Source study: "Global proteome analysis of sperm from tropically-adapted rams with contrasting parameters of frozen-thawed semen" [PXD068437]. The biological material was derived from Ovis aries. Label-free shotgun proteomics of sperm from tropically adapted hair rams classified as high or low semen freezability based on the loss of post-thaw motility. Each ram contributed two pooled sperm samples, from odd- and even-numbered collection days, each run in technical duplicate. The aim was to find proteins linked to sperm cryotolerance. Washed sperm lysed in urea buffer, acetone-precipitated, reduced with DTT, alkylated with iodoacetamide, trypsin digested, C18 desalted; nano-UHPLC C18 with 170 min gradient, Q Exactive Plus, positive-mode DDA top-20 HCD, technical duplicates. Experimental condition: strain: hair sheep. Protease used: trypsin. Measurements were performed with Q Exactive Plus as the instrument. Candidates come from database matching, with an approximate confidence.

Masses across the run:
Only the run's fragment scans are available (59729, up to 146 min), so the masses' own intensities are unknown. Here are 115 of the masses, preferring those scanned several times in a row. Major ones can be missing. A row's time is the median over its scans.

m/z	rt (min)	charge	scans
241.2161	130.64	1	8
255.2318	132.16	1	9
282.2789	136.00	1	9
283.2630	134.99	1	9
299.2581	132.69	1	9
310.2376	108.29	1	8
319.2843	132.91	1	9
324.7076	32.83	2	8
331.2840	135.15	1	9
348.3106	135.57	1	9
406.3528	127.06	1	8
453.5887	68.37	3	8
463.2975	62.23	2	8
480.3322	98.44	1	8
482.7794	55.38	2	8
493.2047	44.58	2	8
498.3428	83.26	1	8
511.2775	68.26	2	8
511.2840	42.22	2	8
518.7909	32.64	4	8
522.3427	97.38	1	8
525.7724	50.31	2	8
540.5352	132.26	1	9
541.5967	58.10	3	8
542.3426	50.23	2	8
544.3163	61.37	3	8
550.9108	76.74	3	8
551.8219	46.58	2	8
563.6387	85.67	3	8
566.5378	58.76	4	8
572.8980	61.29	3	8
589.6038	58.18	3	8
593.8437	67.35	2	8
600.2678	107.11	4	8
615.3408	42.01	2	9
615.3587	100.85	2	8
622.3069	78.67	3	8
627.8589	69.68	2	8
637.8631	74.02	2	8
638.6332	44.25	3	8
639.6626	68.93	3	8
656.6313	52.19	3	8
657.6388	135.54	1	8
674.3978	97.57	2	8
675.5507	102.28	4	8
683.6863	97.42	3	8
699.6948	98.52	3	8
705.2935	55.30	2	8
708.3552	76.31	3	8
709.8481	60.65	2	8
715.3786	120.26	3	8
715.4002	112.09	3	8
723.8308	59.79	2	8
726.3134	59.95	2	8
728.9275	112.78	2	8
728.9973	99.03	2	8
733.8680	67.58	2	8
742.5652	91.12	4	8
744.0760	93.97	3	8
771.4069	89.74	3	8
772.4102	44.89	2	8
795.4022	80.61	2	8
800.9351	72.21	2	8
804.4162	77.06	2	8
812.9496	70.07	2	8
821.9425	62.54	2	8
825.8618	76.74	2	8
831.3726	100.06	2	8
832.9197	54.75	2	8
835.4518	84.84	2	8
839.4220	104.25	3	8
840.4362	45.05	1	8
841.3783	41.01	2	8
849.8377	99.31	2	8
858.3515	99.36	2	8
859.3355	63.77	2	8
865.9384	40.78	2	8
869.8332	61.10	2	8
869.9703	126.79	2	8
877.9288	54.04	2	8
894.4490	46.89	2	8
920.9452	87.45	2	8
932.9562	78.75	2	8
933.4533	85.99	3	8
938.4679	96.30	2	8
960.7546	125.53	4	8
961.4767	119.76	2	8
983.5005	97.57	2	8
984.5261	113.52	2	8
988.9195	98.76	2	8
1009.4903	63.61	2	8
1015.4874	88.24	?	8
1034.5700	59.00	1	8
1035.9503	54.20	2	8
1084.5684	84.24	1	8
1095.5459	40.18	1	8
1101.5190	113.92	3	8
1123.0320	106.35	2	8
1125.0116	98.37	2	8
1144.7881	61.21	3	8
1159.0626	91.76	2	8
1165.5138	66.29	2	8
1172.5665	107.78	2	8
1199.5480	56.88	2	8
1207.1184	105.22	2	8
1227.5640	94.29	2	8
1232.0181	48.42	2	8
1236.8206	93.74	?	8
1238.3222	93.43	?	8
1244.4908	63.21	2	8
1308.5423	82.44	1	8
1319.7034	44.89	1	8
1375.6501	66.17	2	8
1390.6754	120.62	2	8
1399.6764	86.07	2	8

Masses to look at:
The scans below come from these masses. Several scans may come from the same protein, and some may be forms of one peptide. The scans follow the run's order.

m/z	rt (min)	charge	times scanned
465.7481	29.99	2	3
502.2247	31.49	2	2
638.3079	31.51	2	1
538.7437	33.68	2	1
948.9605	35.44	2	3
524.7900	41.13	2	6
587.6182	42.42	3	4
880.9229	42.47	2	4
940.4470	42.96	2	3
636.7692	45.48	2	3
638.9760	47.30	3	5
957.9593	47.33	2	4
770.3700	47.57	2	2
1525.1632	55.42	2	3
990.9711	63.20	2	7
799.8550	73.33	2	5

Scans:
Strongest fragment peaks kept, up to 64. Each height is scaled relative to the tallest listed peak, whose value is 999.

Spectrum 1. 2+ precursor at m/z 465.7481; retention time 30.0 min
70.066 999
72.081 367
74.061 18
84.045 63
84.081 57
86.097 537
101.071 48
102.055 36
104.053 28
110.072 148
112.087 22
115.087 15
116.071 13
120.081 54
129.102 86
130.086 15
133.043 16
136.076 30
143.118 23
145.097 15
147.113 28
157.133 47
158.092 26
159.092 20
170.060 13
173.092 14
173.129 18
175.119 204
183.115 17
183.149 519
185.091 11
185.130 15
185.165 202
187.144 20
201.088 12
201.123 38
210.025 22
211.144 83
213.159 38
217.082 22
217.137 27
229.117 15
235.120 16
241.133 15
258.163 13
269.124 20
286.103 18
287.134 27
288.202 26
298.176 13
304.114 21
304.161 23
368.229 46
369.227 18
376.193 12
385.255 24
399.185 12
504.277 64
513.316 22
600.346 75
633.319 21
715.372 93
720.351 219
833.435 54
Peak identities: [(175.119, "y1 +R"), (304.161, "y2 +E"), (504.277, "y4 +SL"), (633.319, "y5 +E"), (720.351, "y6 +S"), (833.435, "y7 +I"), (211.144, "b2 +PI"), (298.176, "b3 +S"), (158.092, "y1-NH3"), (287.134, "y2-NH3"), (183.149, "a2"), (173.129, "int(IS-CO)"), (201.123, "int(IS)"), (217.082, "int(SE)"), (286.103, "int(SES-H2O)"), (304.114, "int(SES)"), (70.066, "P immonium"), (84.045, "E-H2O immonium"), (86.097, "L/I immonium"), (102.055, "E immonium"), (112.087, "R-NH3 immonium")]
Best match: PISESLER 0.99

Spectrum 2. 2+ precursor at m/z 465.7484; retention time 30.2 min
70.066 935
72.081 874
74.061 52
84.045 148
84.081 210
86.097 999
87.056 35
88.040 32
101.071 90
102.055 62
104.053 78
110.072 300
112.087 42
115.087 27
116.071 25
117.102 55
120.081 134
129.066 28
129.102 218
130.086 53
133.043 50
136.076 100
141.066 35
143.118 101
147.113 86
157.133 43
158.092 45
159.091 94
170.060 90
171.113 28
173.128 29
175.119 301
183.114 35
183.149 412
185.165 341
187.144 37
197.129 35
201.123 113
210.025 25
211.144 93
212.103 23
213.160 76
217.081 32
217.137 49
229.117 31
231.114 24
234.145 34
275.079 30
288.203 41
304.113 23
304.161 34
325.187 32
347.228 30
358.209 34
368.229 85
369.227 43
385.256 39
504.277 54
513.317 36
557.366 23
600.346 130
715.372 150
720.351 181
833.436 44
Same precursor as scan 1 and at about the same time. Shared peaks include that scan's b2, y1, y2, y4, y6 and y7.
Peak identities: [(175.119, "y1 +R"), (304.161, "y2 +E"), (504.277, "y4 +SL"), (720.351, "y6 +SE"), (833.436, "y7 +I"), (211.144, "b2 +PI"), (158.092, "y1-NH3"), (183.149, "a2"), (304.113, "int(SES)"), (70.066, "P immonium"), (84.045, "E-H2O immonium"), (86.097, "L/I immonium"), (102.055, "E immonium"), (112.087, "R-NH3 immonium")]
Best match: PISESLER 0.55

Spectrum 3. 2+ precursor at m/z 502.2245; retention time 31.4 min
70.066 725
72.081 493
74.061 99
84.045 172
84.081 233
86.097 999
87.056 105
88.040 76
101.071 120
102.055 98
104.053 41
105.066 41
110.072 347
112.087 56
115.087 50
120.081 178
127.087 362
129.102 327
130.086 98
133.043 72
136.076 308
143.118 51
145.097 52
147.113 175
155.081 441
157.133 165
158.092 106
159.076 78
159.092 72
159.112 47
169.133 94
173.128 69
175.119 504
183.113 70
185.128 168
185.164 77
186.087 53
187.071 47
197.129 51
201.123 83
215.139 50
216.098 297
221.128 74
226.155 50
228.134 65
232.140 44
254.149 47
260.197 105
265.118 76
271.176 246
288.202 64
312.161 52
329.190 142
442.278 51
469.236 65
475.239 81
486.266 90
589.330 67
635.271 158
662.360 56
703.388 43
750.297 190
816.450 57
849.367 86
Peak identities: [(175.119, "y1 +R"), (232.140, "y2 +G"), (475.239, "y4 +GW"), (635.271, "y5 +C[Carbamidomethyl]"), (750.297, "y6 +D"), (849.367, "y7 +V"), (155.081, "b2 +GP"), (254.149, "b3 +V"), (158.092, "y1-NH3"), (127.087, "a2"), (226.155, "a3"), (70.066, "P immonium"), (72.081, "V immonium"), (88.040, "D immonium"), (112.087, "R-NH3 immonium"), (133.043, "C(cam) immonium"), (159.092, "W immonium")]
Best match: GPVDC[Carbamidomethyl]GWGR 0.99

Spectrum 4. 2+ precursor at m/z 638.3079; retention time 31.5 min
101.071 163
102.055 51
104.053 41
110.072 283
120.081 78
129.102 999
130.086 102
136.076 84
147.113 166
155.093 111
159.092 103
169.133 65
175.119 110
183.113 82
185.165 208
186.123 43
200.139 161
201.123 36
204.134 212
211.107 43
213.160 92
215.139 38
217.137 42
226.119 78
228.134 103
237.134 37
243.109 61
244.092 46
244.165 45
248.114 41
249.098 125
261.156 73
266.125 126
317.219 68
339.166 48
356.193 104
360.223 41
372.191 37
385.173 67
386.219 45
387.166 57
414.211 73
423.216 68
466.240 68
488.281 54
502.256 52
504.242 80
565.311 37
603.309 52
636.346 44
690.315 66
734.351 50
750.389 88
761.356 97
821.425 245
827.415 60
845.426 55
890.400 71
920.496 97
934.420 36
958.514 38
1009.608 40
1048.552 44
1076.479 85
Peak identities: [(147.113, "y1 +K"), (261.156, "y2 +N"), (504.242, "y4 +NE"), (690.315, "y5 +W"), (761.356, "y6 +A"), (890.400, "y7 +E"), (1076.479, "y8 +W"), (200.139, "b2 +AK"), (386.219, "b3 +W"), (129.102, "y1-H2O"), (130.086, "y1-NH3"), (372.191, "y3-H2O"), (183.113, "b2-NH3"), (102.055, "E immonium"), (159.092, "W immonium")]
Best match: AKWEAWNENK 0.99
Probably co-isolated: LNQVANAVYQR, charge 2, m/z 638.34; its peaks: y1 175.119, b2 228.134, b3 356.193, y3 466.240, y4 565.311, y5 636.346, y6 750.389, y7 821.425, y8 920.496, y9 1048.552

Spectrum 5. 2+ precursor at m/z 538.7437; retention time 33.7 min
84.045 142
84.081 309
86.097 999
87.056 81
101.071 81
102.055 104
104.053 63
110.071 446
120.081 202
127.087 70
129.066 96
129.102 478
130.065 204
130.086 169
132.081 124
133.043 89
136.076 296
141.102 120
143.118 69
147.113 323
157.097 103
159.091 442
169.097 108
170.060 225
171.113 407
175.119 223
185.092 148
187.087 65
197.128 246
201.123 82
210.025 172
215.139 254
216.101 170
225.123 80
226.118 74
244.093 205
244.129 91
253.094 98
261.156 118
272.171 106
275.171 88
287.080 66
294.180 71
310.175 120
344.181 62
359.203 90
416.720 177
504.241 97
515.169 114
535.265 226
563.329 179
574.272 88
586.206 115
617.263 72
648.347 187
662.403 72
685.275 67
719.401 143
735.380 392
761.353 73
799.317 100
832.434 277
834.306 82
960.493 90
Compared with scan 4, this peptide measures about 199.13 Da lighter. Shared peaks include scan 4's y1, y2, y4 and y6.
Peak identities: [(147.113, "y1 +K"), (261.156, "y2 +N"), (504.241, "y4 +NE"), (761.353, "y6 +AW"), (129.102, "y1-H2O"), (130.086, "y1-NH3"), (244.129, "y2-NH3"), (799.317, "b6-NH3"), (84.045, "E-H2O immonium"), (84.081, "K-NH3 immonium"), (87.056, "N immonium"), (102.055, "E immonium"), (159.091, "W immonium")]
Best match: WEAWNENK 0.90
Probably co-isolated: LGAPSITC[Carbamidomethyl]VR, charge 2, m/z 537.29; its peaks: b2 171.113, y1 175.119, y4 535.265, y5 648.347, y6 735.380, y7 832.434, y9 960.493

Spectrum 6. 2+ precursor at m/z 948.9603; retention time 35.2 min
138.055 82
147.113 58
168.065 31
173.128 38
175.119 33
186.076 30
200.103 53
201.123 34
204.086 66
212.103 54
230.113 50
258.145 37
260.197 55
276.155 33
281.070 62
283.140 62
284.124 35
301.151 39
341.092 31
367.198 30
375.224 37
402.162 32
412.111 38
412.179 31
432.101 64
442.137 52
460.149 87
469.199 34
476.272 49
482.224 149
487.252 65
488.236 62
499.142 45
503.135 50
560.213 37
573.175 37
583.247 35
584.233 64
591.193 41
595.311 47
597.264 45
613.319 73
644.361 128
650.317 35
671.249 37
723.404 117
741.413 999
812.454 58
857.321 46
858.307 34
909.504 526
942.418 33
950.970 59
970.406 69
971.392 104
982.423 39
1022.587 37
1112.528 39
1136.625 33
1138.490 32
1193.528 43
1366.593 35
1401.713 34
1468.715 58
Peak identities: [(147.113, "y1 +K"), (260.197, "y2 +L"), (375.224, "y3 +D"), (476.272, "y4 +T"), (644.361, "y6 +PA"), (741.413, "y7 +P"), (812.454, "y8 +A"), (909.504, "y9 +P"), (1022.587, "y10 +I"), (1136.625, "y11 +N"), (1468.715, "y14 +GDC[Carbamidomethyl]"), (200.103, "b2 +QA"), (301.151, "b3 +T"), (723.404, "y7-H2O"), (283.140, "b3-H2O"), (284.124, "b3-NH3"), (412.179, "b4-NH3"), (469.199, "b5-NH3"), (583.247, "b6-H2O"), (584.233, "b6-NH3"), (857.321, "b8-H2O"), (858.307, "b8-NH3"), (970.406, "b9-H2O"), (971.392, "b9-NH3"), (1138.490, "b11-H2O"), (212.103, "int(TQ-H2O)"), (230.113, "int(TQ)"), (367.198, "int(PPAT)"), (402.162, "int(TQGD)"), (482.224, "int(PPATD)"), (595.311, "int(PPATDL)")]
Best match: QATQGDC[Carbamidomethyl]NIPAPPATDLK 0.99

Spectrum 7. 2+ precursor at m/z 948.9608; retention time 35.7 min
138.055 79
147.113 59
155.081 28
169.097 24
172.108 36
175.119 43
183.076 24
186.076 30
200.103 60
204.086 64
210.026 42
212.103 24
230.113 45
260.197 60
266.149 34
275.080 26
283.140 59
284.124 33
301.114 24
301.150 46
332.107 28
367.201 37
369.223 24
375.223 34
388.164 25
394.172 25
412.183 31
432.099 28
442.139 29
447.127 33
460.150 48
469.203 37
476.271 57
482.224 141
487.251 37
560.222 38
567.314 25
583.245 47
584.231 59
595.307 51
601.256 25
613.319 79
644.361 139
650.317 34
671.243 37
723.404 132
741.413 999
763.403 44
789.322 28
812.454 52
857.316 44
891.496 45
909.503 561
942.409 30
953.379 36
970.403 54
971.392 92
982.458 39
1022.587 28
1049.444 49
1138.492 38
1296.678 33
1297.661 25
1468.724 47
The same precursor as scan 6 and at about the same time. Shared peaks include that scan's y2, y3, y4, y6, y7, y8, y9 and y10.
Peak identities: [(147.113, "y1 +K"), (260.197, "y2 +L"), (375.223, "y3 +D"), (476.271, "y4 +T"), (644.361, "y6 +PA"), (741.413, "y7 +P"), (812.454, "y8 +A"), (909.503, "y9 +P"), (1022.587, "y10 +I"), (200.103, "b2 +QA"), (301.150, "b3 +T"), (601.256, "b6 +QGD"), (723.404, "y7-H2O"), (891.496, "y9-H2O"), (183.076, "b2-NH3"), (283.140, "b3-H2O"), (284.124, "b3-NH3"), (412.183, "b4-NH3"), (469.203, "b5-NH3"), (583.245, "b6-H2O"), (584.231, "b6-NH3"), (857.316, "b8-H2O"), (970.403, "b9-H2O"), (971.392, "b9-NH3"), (1138.492, "b11-H2O"), (172.108, "a2"), (169.097, "int(PA)"), (212.103, "int(TQ-H2O)"), (230.113, "int(TQ)"), (266.149, "int(PAP)"), (275.080, "int(C[Carbamidomethyl]N)"), (301.114, "int(QGD)"), (388.164, "int(C[Carbamidomethyl]NI)"), (447.127, "int(GDC[Carbamidomethyl]N)"), (482.224, "int(PPATD)"), (595.307, "int(PPATDL)")]
Best match: QATQGDC[Carbamidomethyl]NIPAPPATDLK 0.99

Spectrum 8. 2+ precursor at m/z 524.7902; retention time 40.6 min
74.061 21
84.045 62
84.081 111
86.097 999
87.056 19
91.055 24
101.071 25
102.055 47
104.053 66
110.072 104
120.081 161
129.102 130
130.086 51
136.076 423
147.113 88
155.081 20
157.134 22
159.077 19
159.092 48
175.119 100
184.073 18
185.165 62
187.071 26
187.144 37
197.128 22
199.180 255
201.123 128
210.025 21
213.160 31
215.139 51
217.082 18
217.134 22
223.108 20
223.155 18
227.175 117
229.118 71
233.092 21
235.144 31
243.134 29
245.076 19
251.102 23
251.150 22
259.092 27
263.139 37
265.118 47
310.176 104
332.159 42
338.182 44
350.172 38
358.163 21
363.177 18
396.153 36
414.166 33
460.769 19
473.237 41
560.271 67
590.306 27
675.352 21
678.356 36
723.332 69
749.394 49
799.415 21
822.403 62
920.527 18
Peak identities: [(147.113, "y1 +K"), (310.176, "y2 +Y"), (473.237, "y3 +Y"), (560.271, "y4 +S"), (723.332, "y5 +Y"), (822.403, "y6 +V"), (227.175, "b2 +LL"), (129.102, "y1-H2O"), (130.086, "y1-NH3"), (199.180, "a2"), (185.165, "int(LV-CO)"), (213.160, "int(LV)"), (223.108, "int(YS-CO)"), (233.092, "int(YS-H2O)"), (235.144, "int(VY-CO)"), (251.102, "int(YS)"), (263.139, "int(VY)"), (332.159, "int(VYS-H2O)"), (350.172, "int(VYS)"), (396.153, "int(YSY-H2O)"), (414.166, "int(YSY)"), (84.081, "K-NH3 immonium"), (86.097, "L/I immonium"), (136.076, "Y immonium")]
Best match: LLVYSYYK 0.99

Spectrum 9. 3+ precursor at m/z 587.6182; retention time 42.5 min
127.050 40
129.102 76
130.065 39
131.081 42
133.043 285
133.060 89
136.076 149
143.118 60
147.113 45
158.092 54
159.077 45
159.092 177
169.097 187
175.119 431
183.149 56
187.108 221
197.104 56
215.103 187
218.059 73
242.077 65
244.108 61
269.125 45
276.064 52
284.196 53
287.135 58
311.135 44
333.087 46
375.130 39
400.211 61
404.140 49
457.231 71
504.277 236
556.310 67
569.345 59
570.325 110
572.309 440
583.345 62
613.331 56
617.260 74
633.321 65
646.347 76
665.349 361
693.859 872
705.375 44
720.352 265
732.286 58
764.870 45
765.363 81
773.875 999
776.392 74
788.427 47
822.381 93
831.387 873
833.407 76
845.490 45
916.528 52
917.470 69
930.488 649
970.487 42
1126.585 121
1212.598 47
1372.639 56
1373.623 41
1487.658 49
Compared with scan 1, the neutral mass is about 830.35 Da heavier. Shared peaks include that scan's y1, y4, y5 and y6.
Peak identities: [(175.119, "y1 +R"), (504.277, "y4 +SLE"), (633.321, "y5 +E"), (720.352, "y6 +S"), (930.488, "y8 +PI"), (572.309, "y10(2+) +GR"), (665.349, "y11(2+) +W"), (693.859, "y12(2+) +G"), (773.875, "y13(2+) +C[Carbamidomethyl]"), (831.387, "y14(2+) +D"), (215.103, "b2 +VD"), (375.130, "b3 +C[Carbamidomethyl]"), (158.092, "y1-NH3"), (287.135, "y2-NH3"), (457.231, "y8-NH3(2+)"), (1126.585, "y10-NH3"), (764.870, "y13-H2O(2+)"), (765.363, "y13-NH3(2+)"), (822.381, "y14-H2O(2+)"), (187.108, "a2"), (218.059, "int(C[Carbamidomethyl]G)"), (244.108, "int(GW)"), (276.064, "int(DC[Carbamidomethyl])"), (333.087, "int(DC[Carbamidomethyl]G)"), (400.211, "int(WGR)"), (404.140, "int(C[Carbamidomethyl]GW)"), (133.043, "C(cam) immonium"), (159.092, "W immonium")]
Best match: VDC[Carbamidomethyl]GWGRPISESLER 0.99

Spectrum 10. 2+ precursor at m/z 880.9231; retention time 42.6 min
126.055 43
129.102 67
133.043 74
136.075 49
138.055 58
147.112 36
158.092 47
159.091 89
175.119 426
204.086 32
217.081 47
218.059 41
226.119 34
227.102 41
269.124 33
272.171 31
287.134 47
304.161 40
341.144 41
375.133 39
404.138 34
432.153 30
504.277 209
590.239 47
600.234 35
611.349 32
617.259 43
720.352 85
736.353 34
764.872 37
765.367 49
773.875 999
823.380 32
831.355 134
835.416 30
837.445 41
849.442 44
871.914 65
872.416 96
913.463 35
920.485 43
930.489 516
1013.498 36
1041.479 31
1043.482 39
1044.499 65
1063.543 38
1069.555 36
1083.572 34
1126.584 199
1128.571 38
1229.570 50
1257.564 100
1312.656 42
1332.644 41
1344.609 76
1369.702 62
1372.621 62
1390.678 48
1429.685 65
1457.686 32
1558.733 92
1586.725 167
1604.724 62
Same neutral mass as scan 9, in a different charge state and at about the same time. Shared peaks include that scan's b3, y1, y4, y6, y8 and y13(2+).
Peak identities: [(175.119, "y1 +R"), (304.161, "y2 +E"), (504.277, "y4 +SL"), (720.352, "y6 +SE"), (930.489, "y8 +PI"), (773.875, "y13(2+)"), (375.133, "b3 +VDC[Carbamidomethyl]"), (432.153, "b4 +G"), (831.355, "b7 +WGR"), (1257.564, "b11"), (1344.609, "b12 +S"), (1457.686, "b13 +L"), (1586.725, "b14 +E"), (158.092, "y1-NH3"), (287.134, "y2-NH3"), (913.463, "y8-NH3"), (1069.555, "y9-NH3"), (1126.584, "y10-NH3"), (1312.656, "y11-NH3"), (764.872, "y13-H2O(2+)"), (765.367, "y13-NH3(2+)"), (1229.570, "a11"), (1429.685, "a13"), (1558.733, "a14"), (871.914, "prec-H2O(2+)"), (872.416, "prec-NH3(2+)"), (217.081, "int(SE)"), (218.059, "int(C[Carbamidomethyl]G)"), (404.138, "int(C[Carbamidomethyl]GW)"), (133.043, "C(cam) immonium"), (159.091, "W immonium")]
Best match: VDC[Carbamidomethyl]GWGRPISESLER 0.99

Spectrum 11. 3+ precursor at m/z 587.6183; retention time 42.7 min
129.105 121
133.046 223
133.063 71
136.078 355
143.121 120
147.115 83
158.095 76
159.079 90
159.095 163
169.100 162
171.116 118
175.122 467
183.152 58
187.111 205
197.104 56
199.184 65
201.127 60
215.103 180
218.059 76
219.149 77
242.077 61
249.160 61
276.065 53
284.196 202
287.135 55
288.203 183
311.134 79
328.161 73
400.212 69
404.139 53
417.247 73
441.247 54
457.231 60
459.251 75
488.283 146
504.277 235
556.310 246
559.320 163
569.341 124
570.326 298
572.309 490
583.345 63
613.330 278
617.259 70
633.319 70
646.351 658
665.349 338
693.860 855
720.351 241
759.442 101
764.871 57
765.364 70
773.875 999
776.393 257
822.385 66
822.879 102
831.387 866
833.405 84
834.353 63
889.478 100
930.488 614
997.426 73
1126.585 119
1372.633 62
Same precursor as scan 9 and at about the same time. Recurring here: that scan's y5, y6, y8, y10(2+), y11(2+), y12(2+), y13(2+) and y14(2+).
Peak identities: [(417.247, "y3 +LER"), (504.277, "y4 +S"), (633.319, "y5 +E"), (720.351, "y6 +S"), (930.488, "y8 +PI"), (572.309, "y10(2+) +GR"), (665.349, "y11(2+) +W"), (693.860, "y12(2+) +G"), (773.875, "y13(2+) +C[Carbamidomethyl]"), (831.387, "y14(2+) +D"), (215.103, "b2 +VD"), (287.135, "y2-NH3"), (457.231, "y8-NH3(2+)"), (1126.585, "y10-NH3"), (764.871, "y13-H2O(2+)"), (765.364, "y13-NH3(2+)"), (822.385, "y14-H2O(2+)"), (822.879, "y14-NH3(2+)"), (218.059, "int(C[Carbamidomethyl]G)"), (276.065, "int(DC[Carbamidomethyl])"), (404.139, "int(C[Carbamidomethyl]GW)")]
Best match: VDC[Carbamidomethyl]GWGRPISESLER 0.99

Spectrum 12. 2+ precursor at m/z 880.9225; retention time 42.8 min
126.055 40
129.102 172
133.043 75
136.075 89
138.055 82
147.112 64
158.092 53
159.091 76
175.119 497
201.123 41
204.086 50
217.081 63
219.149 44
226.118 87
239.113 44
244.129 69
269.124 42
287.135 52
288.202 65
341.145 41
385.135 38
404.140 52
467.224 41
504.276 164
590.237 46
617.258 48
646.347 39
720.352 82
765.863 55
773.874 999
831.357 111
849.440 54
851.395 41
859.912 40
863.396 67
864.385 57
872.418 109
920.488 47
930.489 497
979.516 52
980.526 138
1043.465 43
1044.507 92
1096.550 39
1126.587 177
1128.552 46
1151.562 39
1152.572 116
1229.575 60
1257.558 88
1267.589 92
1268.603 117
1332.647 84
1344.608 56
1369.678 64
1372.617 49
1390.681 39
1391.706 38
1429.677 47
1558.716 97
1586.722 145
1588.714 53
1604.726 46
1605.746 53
The same precursor as scan 10 and at about the same time. The peaks in common include that scan's b11, b12, b14, y1, y4, y6, y8 and y13(2+).
Peak identities: [(175.119, "y1 +R"), (504.276, "y4 +SLE"), (720.352, "y6 +SE"), (930.489, "y8 +PI"), (773.874, "y13(2+)"), (831.357, "b7"), (1257.558, "b11"), (1344.608, "b12 +S"), (1586.722, "b14 +LE"), (158.092, "y1-NH3"), (287.135, "y2-NH3"), (1126.587, "y10-NH3"), (1369.678, "y12-NH3"), (1229.575, "a11"), (201.123, "int(IS)"), (217.081, "int(SE)"), (404.140, "int(C[Carbamidomethyl]GW)"), (133.043, "C(cam) immonium"), (159.091, "W immonium")]
Best match: VDC[Carbamidomethyl]GWGRPISESLER 0.90

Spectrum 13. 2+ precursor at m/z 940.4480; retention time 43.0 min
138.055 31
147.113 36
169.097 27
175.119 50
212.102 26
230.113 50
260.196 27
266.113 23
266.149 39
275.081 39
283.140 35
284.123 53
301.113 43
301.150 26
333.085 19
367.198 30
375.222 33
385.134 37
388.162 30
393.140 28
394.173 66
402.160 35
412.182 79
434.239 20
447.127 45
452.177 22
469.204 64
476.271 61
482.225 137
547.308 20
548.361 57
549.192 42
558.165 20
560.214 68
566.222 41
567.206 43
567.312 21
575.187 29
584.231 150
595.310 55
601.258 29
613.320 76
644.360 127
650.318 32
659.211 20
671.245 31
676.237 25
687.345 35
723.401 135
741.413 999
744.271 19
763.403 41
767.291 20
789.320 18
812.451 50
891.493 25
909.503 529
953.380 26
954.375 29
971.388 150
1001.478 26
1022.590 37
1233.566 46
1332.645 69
Compared with scan 6, the neutral mass is about 17.02 Da lighter. The peaks in common include that scan's y2, y3, y4, y6, y7, y8, y9 and y10. Shifted by that mass: that scan's b3 to 284.123.
Peak identities: [(147.113, "y1 +K"), (260.196, "y2 +L"), (375.222, "y3 +D"), (476.271, "y4 +T"), (547.308, "y5 +A"), (644.360, "y6 +P"), (741.413, "y7 +P"), (812.451, "y8 +A"), (909.503, "y9 +P"), (1022.590, "y10 +I"), (284.123, "b3 +[Gln->pyro-Glu]-QAT"), (412.182, "b4 +Q"), (469.204, "b5 +G"), (584.231, "b6 +D"), (971.388, "b9 +C[Carbamidomethyl]NI"), (723.401, "y7-H2O"), (891.493, "y9-H2O"), (266.113, "b3-H2O"), (394.173, "b4-H2O"), (452.177, "b5-NH3"), (566.222, "b6-H2O"), (567.206, "b6-NH3"), (953.380, "b9-H2O"), (169.097, "int(PA)"), (212.102, "int(TQ-H2O)"), (230.113, "int(TQ)"), (266.149, "int(PAP)"), (275.081, "int(C[Carbamidomethyl]N)"), (283.140, "int(ATQ-H2O)"), (301.113, "int(QGD)"), (301.150, "int(ATQ)"), (333.085, "int(GDC[Carbamidomethyl])"), (367.198, "int(PPAT)"), (388.162, "int(C[Carbamidomethyl]NI)"), (402.160, "int(TQGD)"), (434.239, "int(PAPPA)"), (447.127, "int(GDC[Carbamidomethyl]N)"), (482.225, "int(PPATD)"), (595.310, "int(PPATDL)")]
Best match: [Gln->pyro-Glu]-QATQGDC[Carbamidomethyl]NIPAPPATDLK 0.99

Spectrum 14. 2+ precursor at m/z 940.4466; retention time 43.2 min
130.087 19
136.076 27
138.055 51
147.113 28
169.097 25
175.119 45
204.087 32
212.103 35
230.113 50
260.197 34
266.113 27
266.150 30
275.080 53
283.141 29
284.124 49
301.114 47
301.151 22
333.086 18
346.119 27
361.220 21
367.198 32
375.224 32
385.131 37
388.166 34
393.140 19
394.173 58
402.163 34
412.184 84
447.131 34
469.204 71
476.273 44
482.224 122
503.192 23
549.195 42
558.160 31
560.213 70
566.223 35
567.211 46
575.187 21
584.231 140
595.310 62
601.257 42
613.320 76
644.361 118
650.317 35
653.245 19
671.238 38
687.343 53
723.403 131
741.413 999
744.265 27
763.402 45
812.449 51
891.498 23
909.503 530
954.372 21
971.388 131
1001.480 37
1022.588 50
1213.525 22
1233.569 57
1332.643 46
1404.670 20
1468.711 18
The same precursor as scan 13 and at about the same time. The peaks in common include scan 13's y2, y3, y4, y6, y7, y8, y9 and y10.
Peak identities: [(147.113, "y1 +K"), (260.197, "y2 +L"), (375.224, "y3 +D"), (476.273, "y4 +T"), (644.361, "y6 +PA"), (741.413, "y7 +P"), (812.449, "y8 +A"), (909.503, "y9 +P"), (1022.588, "y10 +I"), (1468.711, "y14"), (284.124, "b3 +[Gln->pyro-Glu]-QAT"), (412.184, "b4 +Q"), (469.204, "b5 +G"), (584.231, "b6 +D"), (744.265, "b7 +C[Carbamidomethyl]"), (971.388, "b9 +NI"), (130.087, "y1-NH3"), (723.403, "y7-H2O"), (891.498, "y9-H2O"), (266.113, "b3-H2O"), (394.173, "b4-H2O"), (566.223, "b6-H2O"), (169.097, "int(PA)"), (212.103, "int(TQ-H2O)"), (230.113, "int(TQ)"), (266.150, "int(PAP)"), (275.080, "int(C[Carbamidomethyl]N)"), (283.141, "int(ATQ-H2O)"), (301.114, "int(QGD)"), (301.151, "int(ATQ)"), (333.086, "int(GDC[Carbamidomethyl])"), (367.198, "int(PPAT)"), (388.166, "int(C[Carbamidomethyl]NI)"), (402.163, "int(TQGD)"), (447.131, "int(GDC[Carbamidomethyl]N)"), (482.224, "int(PPATD)"), (503.192, "int(DC[Carbamidomethyl]NI)"), (595.310, "int(PPATDL)")]
Best match: [Gln->pyro-Glu]-QATQGDC[Carbamidomethyl]NIPAPPATDLK 0.99

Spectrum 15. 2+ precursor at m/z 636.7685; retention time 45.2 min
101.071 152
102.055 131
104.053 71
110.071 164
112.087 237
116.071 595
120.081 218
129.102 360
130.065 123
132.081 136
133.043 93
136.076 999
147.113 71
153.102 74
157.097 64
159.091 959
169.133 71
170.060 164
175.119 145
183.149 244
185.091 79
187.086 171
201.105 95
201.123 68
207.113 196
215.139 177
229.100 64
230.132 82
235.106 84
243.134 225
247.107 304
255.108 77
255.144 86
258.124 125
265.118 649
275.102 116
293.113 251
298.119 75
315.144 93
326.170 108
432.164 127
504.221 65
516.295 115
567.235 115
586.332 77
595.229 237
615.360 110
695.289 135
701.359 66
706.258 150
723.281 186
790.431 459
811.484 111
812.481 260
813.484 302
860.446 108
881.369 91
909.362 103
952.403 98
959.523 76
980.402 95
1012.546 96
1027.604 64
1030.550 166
Peak identities: no ion series assigned
Best match: unidentified

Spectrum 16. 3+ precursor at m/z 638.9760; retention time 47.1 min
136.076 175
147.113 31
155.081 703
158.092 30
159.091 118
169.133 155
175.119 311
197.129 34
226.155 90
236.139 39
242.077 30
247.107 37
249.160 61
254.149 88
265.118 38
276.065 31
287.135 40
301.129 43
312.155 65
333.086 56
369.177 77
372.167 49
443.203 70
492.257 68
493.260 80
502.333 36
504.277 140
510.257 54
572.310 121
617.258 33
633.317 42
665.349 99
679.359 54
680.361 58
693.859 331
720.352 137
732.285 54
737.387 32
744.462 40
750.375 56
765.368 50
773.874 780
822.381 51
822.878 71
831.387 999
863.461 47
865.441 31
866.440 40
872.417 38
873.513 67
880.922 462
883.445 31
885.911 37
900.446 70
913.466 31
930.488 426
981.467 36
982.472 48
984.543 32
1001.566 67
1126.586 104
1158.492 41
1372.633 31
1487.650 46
Compared with scan 11, the neutral mass is about 154.07 Da heavier. Recurring here: that scan's y5, y6, y8, y10(2+), y11(2+), y12(2+), y13(2+) and y14(2+). Shifted by that mass: that scan's b2 to 369.177 (b4 here).
Peak identities: [(175.119, "y1 +R"), (504.277, "y4 +SLE"), (633.317, "y5 +E"), (720.352, "y6 +S"), (930.488, "y8 +PI"), (572.310, "y10(2+) +GR"), (665.349, "y11(2+) +W"), (693.859, "y12(2+) +G"), (773.874, "y13(2+) +C[Carbamidomethyl]"), (831.387, "y14(2+) +D"), (880.922, "y15(2+) +V"), (155.081, "b2 +GP"), (254.149, "b3 +V"), (369.177, "b4 +D"), (158.092, "y1-NH3"), (287.135, "y2-NH3"), (913.466, "y8-NH3"), (1126.586, "y10-NH3"), (765.368, "y13-NH3(2+)"), (822.381, "y14-H2O(2+)"), (822.878, "y14-NH3(2+)"), (236.139, "b3-H2O"), (226.155, "a3"), (169.133, "int(PV-CO)"), (197.129, "int(PV)"), (276.065, "int(DC[Carbamidomethyl])"), (301.129, "int(GWG)"), (312.155, "int(PVD)"), (333.086, "int(DC[Carbamidomethyl]G)"), (159.091, "W immonium")]
Best match: GPVDC[Carbamidomethyl]GWGRPISESLER 0.99

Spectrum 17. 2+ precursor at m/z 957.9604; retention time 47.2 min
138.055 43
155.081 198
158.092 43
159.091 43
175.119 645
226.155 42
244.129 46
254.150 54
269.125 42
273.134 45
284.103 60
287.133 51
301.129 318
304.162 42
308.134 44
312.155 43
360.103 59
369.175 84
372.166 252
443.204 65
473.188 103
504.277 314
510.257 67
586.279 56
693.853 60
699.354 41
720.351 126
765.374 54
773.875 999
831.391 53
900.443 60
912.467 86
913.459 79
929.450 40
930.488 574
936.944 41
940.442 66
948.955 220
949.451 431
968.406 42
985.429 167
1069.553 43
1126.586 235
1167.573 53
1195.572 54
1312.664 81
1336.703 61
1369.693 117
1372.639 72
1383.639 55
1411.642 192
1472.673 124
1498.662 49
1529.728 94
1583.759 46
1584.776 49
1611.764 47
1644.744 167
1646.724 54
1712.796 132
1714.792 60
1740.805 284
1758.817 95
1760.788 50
Same neutral mass as scan 16, at another charge and at about the same time. Recurring here: that scan's b4, y1, y4, y6, y8, y12(2+), y13(2+) and y14(2+).
Peak identities: [(175.119, "y1 +R"), (304.162, "y2 +E"), (504.277, "y4 +SL"), (720.351, "y6 +SE"), (930.488, "y8 +PI"), (693.853, "y12(2+)"), (773.875, "y13(2+) +C[Carbamidomethyl]"), (831.391, "y14(2+) +D"), (929.450, "y16(2+) +PV"), (155.081, "b2 +GP"), (254.150, "b3 +V"), (369.175, "b4 +D"), (985.429, "b9"), (1195.572, "b11 +PI"), (1411.642, "b13 +SE"), (1498.662, "b14 +S"), (1611.764, "b15 +L"), (1740.805, "b16 +E"), (158.092, "y1-NH3"), (287.133, "y2-NH3"), (912.467, "y8-H2O"), (913.459, "y8-NH3"), (1069.553, "y9-NH3"), (1126.586, "y10-NH3"), (1312.664, "y11-NH3"), (1369.693, "y12-NH3"), (1529.728, "y13-NH3"), (1644.744, "y14-NH3"), (968.406, "b9-NH3"), (226.155, "a3"), (1167.573, "a11"), (1383.639, "a13"), (1583.759, "a15"), (1712.796, "a16"), (948.955, "prec-H2O(2+)"), (949.451, "prec-NH3(2+)"), (301.129, "int(GWG)"), (312.155, "int(PVD)"), (159.091, "W immonium"), (1584.776, "a15 13C")]
Best match: GPVDC[Carbamidomethyl]GWGRPISESLER 0.99

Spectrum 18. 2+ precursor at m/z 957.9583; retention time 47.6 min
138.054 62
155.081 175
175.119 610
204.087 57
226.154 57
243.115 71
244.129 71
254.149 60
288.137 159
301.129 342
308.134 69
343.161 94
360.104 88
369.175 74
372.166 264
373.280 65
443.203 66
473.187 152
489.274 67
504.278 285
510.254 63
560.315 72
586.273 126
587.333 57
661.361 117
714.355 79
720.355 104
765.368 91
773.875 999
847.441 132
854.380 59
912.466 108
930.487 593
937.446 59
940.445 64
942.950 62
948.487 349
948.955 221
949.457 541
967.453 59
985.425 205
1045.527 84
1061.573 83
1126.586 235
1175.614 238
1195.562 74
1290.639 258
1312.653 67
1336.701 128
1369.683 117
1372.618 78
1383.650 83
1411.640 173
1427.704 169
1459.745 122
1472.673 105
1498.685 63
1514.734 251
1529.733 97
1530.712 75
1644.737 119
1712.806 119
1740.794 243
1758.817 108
The same neutral mass as scan 16, at another charge. Shared peaks include that scan's b2, b3, b4, y1, y4, y6, y8 and y13(2+).
Peak identities: [(175.119, "y1 +R"), (504.278, "y4 +SLE"), (720.355, "y6 +SE"), (930.487, "y8 +PI"), (773.875, "y13(2+)"), (155.081, "b2 +GP"), (254.149, "b3 +V"), (369.175, "b4 +D"), (985.425, "b9"), (1195.562, "b11 +PI"), (1411.640, "b13 +SE"), (1498.685, "b14 +S"), (1740.794, "b16 +LE"), (912.466, "y8-H2O"), (1126.586, "y10-NH3"), (1312.653, "y11-NH3"), (1369.683, "y12-NH3"), (765.368, "y13-NH3(2+)"), (1644.737, "y14-NH3"), (226.154, "a3"), (1383.650, "a13"), (1712.806, "a16"), (948.955, "prec-H2O(2+)"), (301.129, "int(GWG)")]
Best match: GPVDC[Carbamidomethyl]GWGRPISESLER 0.99

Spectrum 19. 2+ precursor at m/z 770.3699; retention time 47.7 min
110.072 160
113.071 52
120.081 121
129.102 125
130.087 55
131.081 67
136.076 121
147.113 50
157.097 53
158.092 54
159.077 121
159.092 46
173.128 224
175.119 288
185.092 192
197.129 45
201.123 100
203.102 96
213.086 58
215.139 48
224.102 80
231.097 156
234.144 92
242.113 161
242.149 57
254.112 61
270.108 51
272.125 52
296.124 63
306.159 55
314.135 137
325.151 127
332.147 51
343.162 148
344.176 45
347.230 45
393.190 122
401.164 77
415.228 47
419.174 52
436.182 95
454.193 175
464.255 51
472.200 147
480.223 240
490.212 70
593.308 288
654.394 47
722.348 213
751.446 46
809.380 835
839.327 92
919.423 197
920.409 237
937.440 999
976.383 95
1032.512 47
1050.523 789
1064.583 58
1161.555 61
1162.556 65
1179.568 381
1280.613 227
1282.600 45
Peak identities: [(175.119, "y1 +R"), (306.159, "y2 +M"), (393.190, "y3 +S"), (480.223, "y4 +S"), (593.308, "y5 +L"), (722.348, "y6 +E"), (809.380, "y7 +S"), (937.440, "y8 +Q"), (1050.523, "y9 +I"), (1179.568, "y10 +E"), (1280.613, "y11 +T"), (159.077, "b2 +AS"), (490.212, "b5 +TTE"), (158.092, "y1-NH3"), (919.423, "y8-H2O"), (920.409, "y8-NH3"), (1032.512, "y9-H2O"), (1161.555, "y10-H2O"), (242.113, "b3-H2O"), (343.162, "b4-H2O"), (472.200, "b5-H2O"), (131.081, "a2"), (173.128, "int(LS-CO)"), (185.092, "int(TT-H2O)"), (201.123, "int(LS)"), (203.102, "int(TT)"), (213.086, "int(TE-H2O)"), (231.097, "int(TE)"), (242.149, "int(IQ)"), (314.135, "int(TTE-H2O)"), (332.147, "int(TTE)"), (419.174, "int(STTE)"), (1162.556, "y10-H2O 13C")]
Best match: ASTTEIQSELSSMR 0.99

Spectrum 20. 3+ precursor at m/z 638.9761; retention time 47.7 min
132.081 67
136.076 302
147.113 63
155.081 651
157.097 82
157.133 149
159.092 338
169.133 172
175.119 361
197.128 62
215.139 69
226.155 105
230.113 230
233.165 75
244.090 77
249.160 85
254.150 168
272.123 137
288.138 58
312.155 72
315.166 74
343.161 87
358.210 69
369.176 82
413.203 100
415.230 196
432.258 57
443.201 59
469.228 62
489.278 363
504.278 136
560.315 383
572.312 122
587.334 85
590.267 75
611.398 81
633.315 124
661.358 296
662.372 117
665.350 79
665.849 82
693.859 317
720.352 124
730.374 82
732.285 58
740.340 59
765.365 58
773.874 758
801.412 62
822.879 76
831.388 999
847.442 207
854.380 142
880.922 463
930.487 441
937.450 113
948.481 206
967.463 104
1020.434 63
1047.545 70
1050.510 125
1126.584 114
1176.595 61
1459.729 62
Same neutral mass as scan 17, at another charge and at about the same time. Shared peaks include scan 17's b4, y1, y4, y6, y8, y12(2+), y13(2+) and y14(2+).
Peak identities: [(175.119, "y1 +R"), (504.278, "y4 +SLE"), (633.315, "y5 +E"), (720.352, "y6 +S"), (930.487, "y8 +PI"), (572.312, "y10(2+) +GR"), (665.350, "y11(2+) +W"), (693.859, "y12(2+) +G"), (773.874, "y13(2+) +C[Carbamidomethyl]"), (831.388, "y14(2+) +D"), (880.922, "y15(2+) +V"), (155.081, "b2 +GP"), (254.150, "b3 +V"), (369.176, "b4 +D"), (1126.584, "y10-NH3"), (765.365, "y13-NH3(2+)"), (822.879, "y14-NH3(2+)"), (226.155, "a3"), (169.133, "int(PV-CO)"), (197.128, "int(PV)"), (312.155, "int(PVD)"), (159.092, "W immonium"), (665.849, "y11(2+) 13C")]
Best match: GPVDC[Carbamidomethyl]GWGRPISESLER 0.99
Probably co-isolated: VGDAIPSVEVFEKEPGNK, charge 3, m/z 639.00; its peaks: y1 147.113, b2 157.097, b3 272.123, b4 343.161, y4 415.230, y7 801.412, y8 948.481, y9 1047.545, y10 1176.595

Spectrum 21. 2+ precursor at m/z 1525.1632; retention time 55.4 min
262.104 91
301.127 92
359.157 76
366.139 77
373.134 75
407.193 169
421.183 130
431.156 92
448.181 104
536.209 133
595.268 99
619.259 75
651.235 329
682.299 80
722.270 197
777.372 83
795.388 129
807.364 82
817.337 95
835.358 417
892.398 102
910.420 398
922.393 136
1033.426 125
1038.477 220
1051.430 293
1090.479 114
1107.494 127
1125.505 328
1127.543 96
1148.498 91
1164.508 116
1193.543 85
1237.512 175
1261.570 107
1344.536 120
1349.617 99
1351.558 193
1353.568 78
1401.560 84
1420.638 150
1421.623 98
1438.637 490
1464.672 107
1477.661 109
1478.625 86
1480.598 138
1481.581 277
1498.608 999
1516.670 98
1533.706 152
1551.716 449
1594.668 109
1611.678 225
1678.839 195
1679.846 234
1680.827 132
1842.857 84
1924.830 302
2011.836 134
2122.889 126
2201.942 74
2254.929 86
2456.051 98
Peak identities: [(262.104, "y2 +NE"), (448.181, "y3 +W"), (1344.536, "y11"), (1401.560, "y12 +G"), (1498.608, "y13 +P"), (1611.678, "y14 +I"), (1924.830, "y17 +PTD"), (2011.836, "y18 +S"), (2254.929, "y20 +DQ"), (407.193, "b3 +YKD"), (595.268, "b5 +ST"), (682.299, "b6 +S"), (795.388, "b7 +L"), (910.420, "b8 +D"), (1038.477, "b9 +Q"), (1125.505, "b10 +S"), (1438.637, "b13 +PTD"), (1551.716, "b14 +I"), (1842.857, "b17 +PGH"), (2201.942, "b20 +EDD"), (1193.543, "b22(2+) +AL"), (431.156, "y3-NH3"), (1480.598, "y13-H2O"), (1481.581, "y13-NH3"), (1594.668, "y14-NH3"), (2122.889, "y19-NH3"), (777.372, "b7-H2O"), (892.398, "b8-H2O"), (1107.494, "b10-H2O"), (1420.638, "b13-H2O"), (1421.623, "b13-NH3"), (1533.706, "b14-H2O"), (2456.051, "b23-NH3"), (1516.670, "prec-NH3(2+)"), (301.127, "int(WN)"), (421.183, "int(PGHE)"), (536.209, "int(PGHED)"), (651.235, "int(PGHEDD)")]
Best match: YKDSTSLDQSPTDIPGHEDDALSEWNE 0.99

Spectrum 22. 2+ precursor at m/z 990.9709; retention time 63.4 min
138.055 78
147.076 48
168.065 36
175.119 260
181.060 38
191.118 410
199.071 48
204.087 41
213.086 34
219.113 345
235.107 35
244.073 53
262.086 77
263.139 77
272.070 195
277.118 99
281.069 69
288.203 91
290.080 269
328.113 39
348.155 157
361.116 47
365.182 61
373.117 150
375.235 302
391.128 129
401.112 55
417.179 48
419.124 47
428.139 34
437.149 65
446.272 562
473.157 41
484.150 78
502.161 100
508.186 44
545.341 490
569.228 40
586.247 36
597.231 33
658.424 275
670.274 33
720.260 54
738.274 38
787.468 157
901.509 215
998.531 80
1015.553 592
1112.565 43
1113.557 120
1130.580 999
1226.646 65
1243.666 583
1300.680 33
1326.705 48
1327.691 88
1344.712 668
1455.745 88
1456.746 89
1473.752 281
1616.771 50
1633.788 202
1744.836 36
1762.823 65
Peak identities: [(175.119, "y1 +R"), (288.203, "y2 +I"), (375.235, "y3 +S"), (446.272, "y4 +A"), (545.341, "y5 +V"), (658.424, "y6 +I"), (787.468, "y7 +E"), (901.509, "y8 +N"), (1015.553, "y9 +N"), (1130.580, "y10 +D"), (1243.666, "y11 +L"), (1344.712, "y12 +T"), (1473.752, "y13 +E"), (1633.788, "y14 +C[Carbamidomethyl]"), (1762.823, "y15 +E"), (219.113, "b2 +AF"), (348.155, "b3 +E"), (508.186, "b4 +C[Carbamidomethyl]"), (738.274, "b6 +ET"), (998.531, "y9-NH3"), (1112.565, "y10-H2O"), (1113.557, "y10-NH3"), (1226.646, "y11-NH3"), (1326.705, "y12-H2O"), (1327.691, "y12-NH3"), (1455.745, "y13-H2O"), (1616.771, "y14-NH3"), (720.260, "b6-H2O"), (191.118, "a2"), (262.086, "int(EC[Carbamidomethyl]-CO)"), (272.070, "int(EC[Carbamidomethyl]-H2O)"), (277.118, "int(FE)"), (290.080, "int(EC[Carbamidomethyl])"), (373.117, "int(C[Carbamidomethyl]ET-H2O)"), (391.128, "int(C[Carbamidomethyl]ET)"), (401.112, "int(EC[Carbamidomethyl]E-H2O)"), (419.124, "int(EC[Carbamidomethyl]E)"), (437.149, "int(FEC[Carbamidomethyl])"), (1456.746, "y13-H2O 13C")]
Best match: AFEC[Carbamidomethyl]ETLDNNEIVASIR 0.99

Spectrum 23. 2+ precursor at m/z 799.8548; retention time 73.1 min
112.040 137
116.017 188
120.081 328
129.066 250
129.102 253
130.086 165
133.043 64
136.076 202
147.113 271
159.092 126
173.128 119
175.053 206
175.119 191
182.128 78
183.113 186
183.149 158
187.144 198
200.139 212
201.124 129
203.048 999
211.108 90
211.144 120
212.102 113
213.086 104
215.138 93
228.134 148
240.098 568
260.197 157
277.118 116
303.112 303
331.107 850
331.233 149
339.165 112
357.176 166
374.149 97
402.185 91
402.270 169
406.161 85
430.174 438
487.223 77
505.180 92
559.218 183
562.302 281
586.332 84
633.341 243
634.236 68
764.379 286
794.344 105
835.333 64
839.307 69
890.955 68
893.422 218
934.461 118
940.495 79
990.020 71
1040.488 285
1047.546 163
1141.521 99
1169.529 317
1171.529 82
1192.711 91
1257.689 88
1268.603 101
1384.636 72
Peak identities: [(147.113, "y1 +K"), (260.197, "y2 +I"), (331.233, "y3 +A"), (402.270, "y4 +A"), (562.302, "y5 +C[Carbamidomethyl]"), (633.341, "y6 +A"), (764.379, "y7 +M"), (893.422, "y8 +E"), (1040.488, "y9 +F"), (1169.529, "y10 +E"), (1268.603, "y11 +V"), (203.048, "b1 +[Acetyl]-C[Carbamidomethyl]"), (331.107, "b2 +Q"), (430.174, "b3 +V"), (559.218, "b4 +E"), (835.333, "b6 +FE"), (129.102, "y1-H2O"), (130.086, "y1-NH3"), (175.053, "a1"), (303.112, "a2"), (402.185, "a3"), (200.139, "int(QV-CO)"), (228.134, "int(QV)"), (277.118, "int(EF)"), (339.165, "int(QVE-H2O)"), (357.176, "int(QVE)"), (374.149, "int(AC[Carbamidomethyl]AA)"), (406.161, "int(EFE)"), (120.081, "F immonium"), (133.043, "C(cam) immonium")]
Best match: [Acetyl]-C[Carbamidomethyl]QVEFEMAC[Carbamidomethyl]AAIK 0.99

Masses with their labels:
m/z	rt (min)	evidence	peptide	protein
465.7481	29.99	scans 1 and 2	PISESLER	SPACA1
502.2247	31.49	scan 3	GPVDC[Carbamidomethyl]GWGR	SPACA1
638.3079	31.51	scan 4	AKWEAWNENK	Diazepam-binding inhibitor-like 5 (A0A6P7EI60)
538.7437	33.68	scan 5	WEAWNENK	Diazepam-binding inhibitor-like 5 (A0A6P7EI60)
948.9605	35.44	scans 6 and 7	QATQGDC[Carbamidomethyl]NIPAPPATDLK	Diazepam-binding inhibitor-like 5 (A0A6P7EI60)
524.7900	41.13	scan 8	LLVYSYYK	Diazepam-binding inhibitor-like 5 (A0A6P7EI60)
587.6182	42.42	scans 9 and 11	VDC[Carbamidomethyl]GWGRPISESLER	SPACA1
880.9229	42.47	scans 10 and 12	VDC[Carbamidomethyl]GWGRPISESLER	SPACA1
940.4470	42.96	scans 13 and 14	[Gln->pyro-Glu]-QATQGDC[Carbamidomethyl]NIPAPPATDLK	Diazepam-binding inhibitor-like 5 (A0A6P7EI60)
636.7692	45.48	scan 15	unlabelled	-
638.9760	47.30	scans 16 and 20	GPVDC[Carbamidomethyl]GWGRPISESLER	SPACA1
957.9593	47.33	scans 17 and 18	GPVDC[Carbamidomethyl]GWGRPISESLER	SPACA1
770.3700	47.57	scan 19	ASTTEIQSELSSMR	SPACA1
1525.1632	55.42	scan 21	YKDSTSLDQSPTDIPGHEDDALSEWNE	SPACA1
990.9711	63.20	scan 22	AFEC[Carbamidomethyl]ETLDNNEIVASIR	SPACA1
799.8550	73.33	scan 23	[Acetyl]-C[Carbamidomethyl]QVEFEMAC[Carbamidomethyl]AAIK	Diazepam-binding inhibitor-like 5 (A0A6P7EI60)

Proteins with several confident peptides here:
- Scans 1, 3, 9, 10, 11, 12, 16, 17, 18, 19, 20, 21 and 22: 7 peptides of Sperm acrosome associated 1 (SPACA1, A0AC11BMB8). These scans cover residues 121-137, 184-200 and 259-299 of its 299 residues. Scan 2 may belong here too.
- Scans 4, 5, 6, 7, 8, 13, 14 and 23: 5 peptides of Diazepam-binding inhibitor-like 5 (JEQ12_003228, A0A6P7EI60). These scans cover residues 2-14, 26-51 and 54-63 of its 87 residues.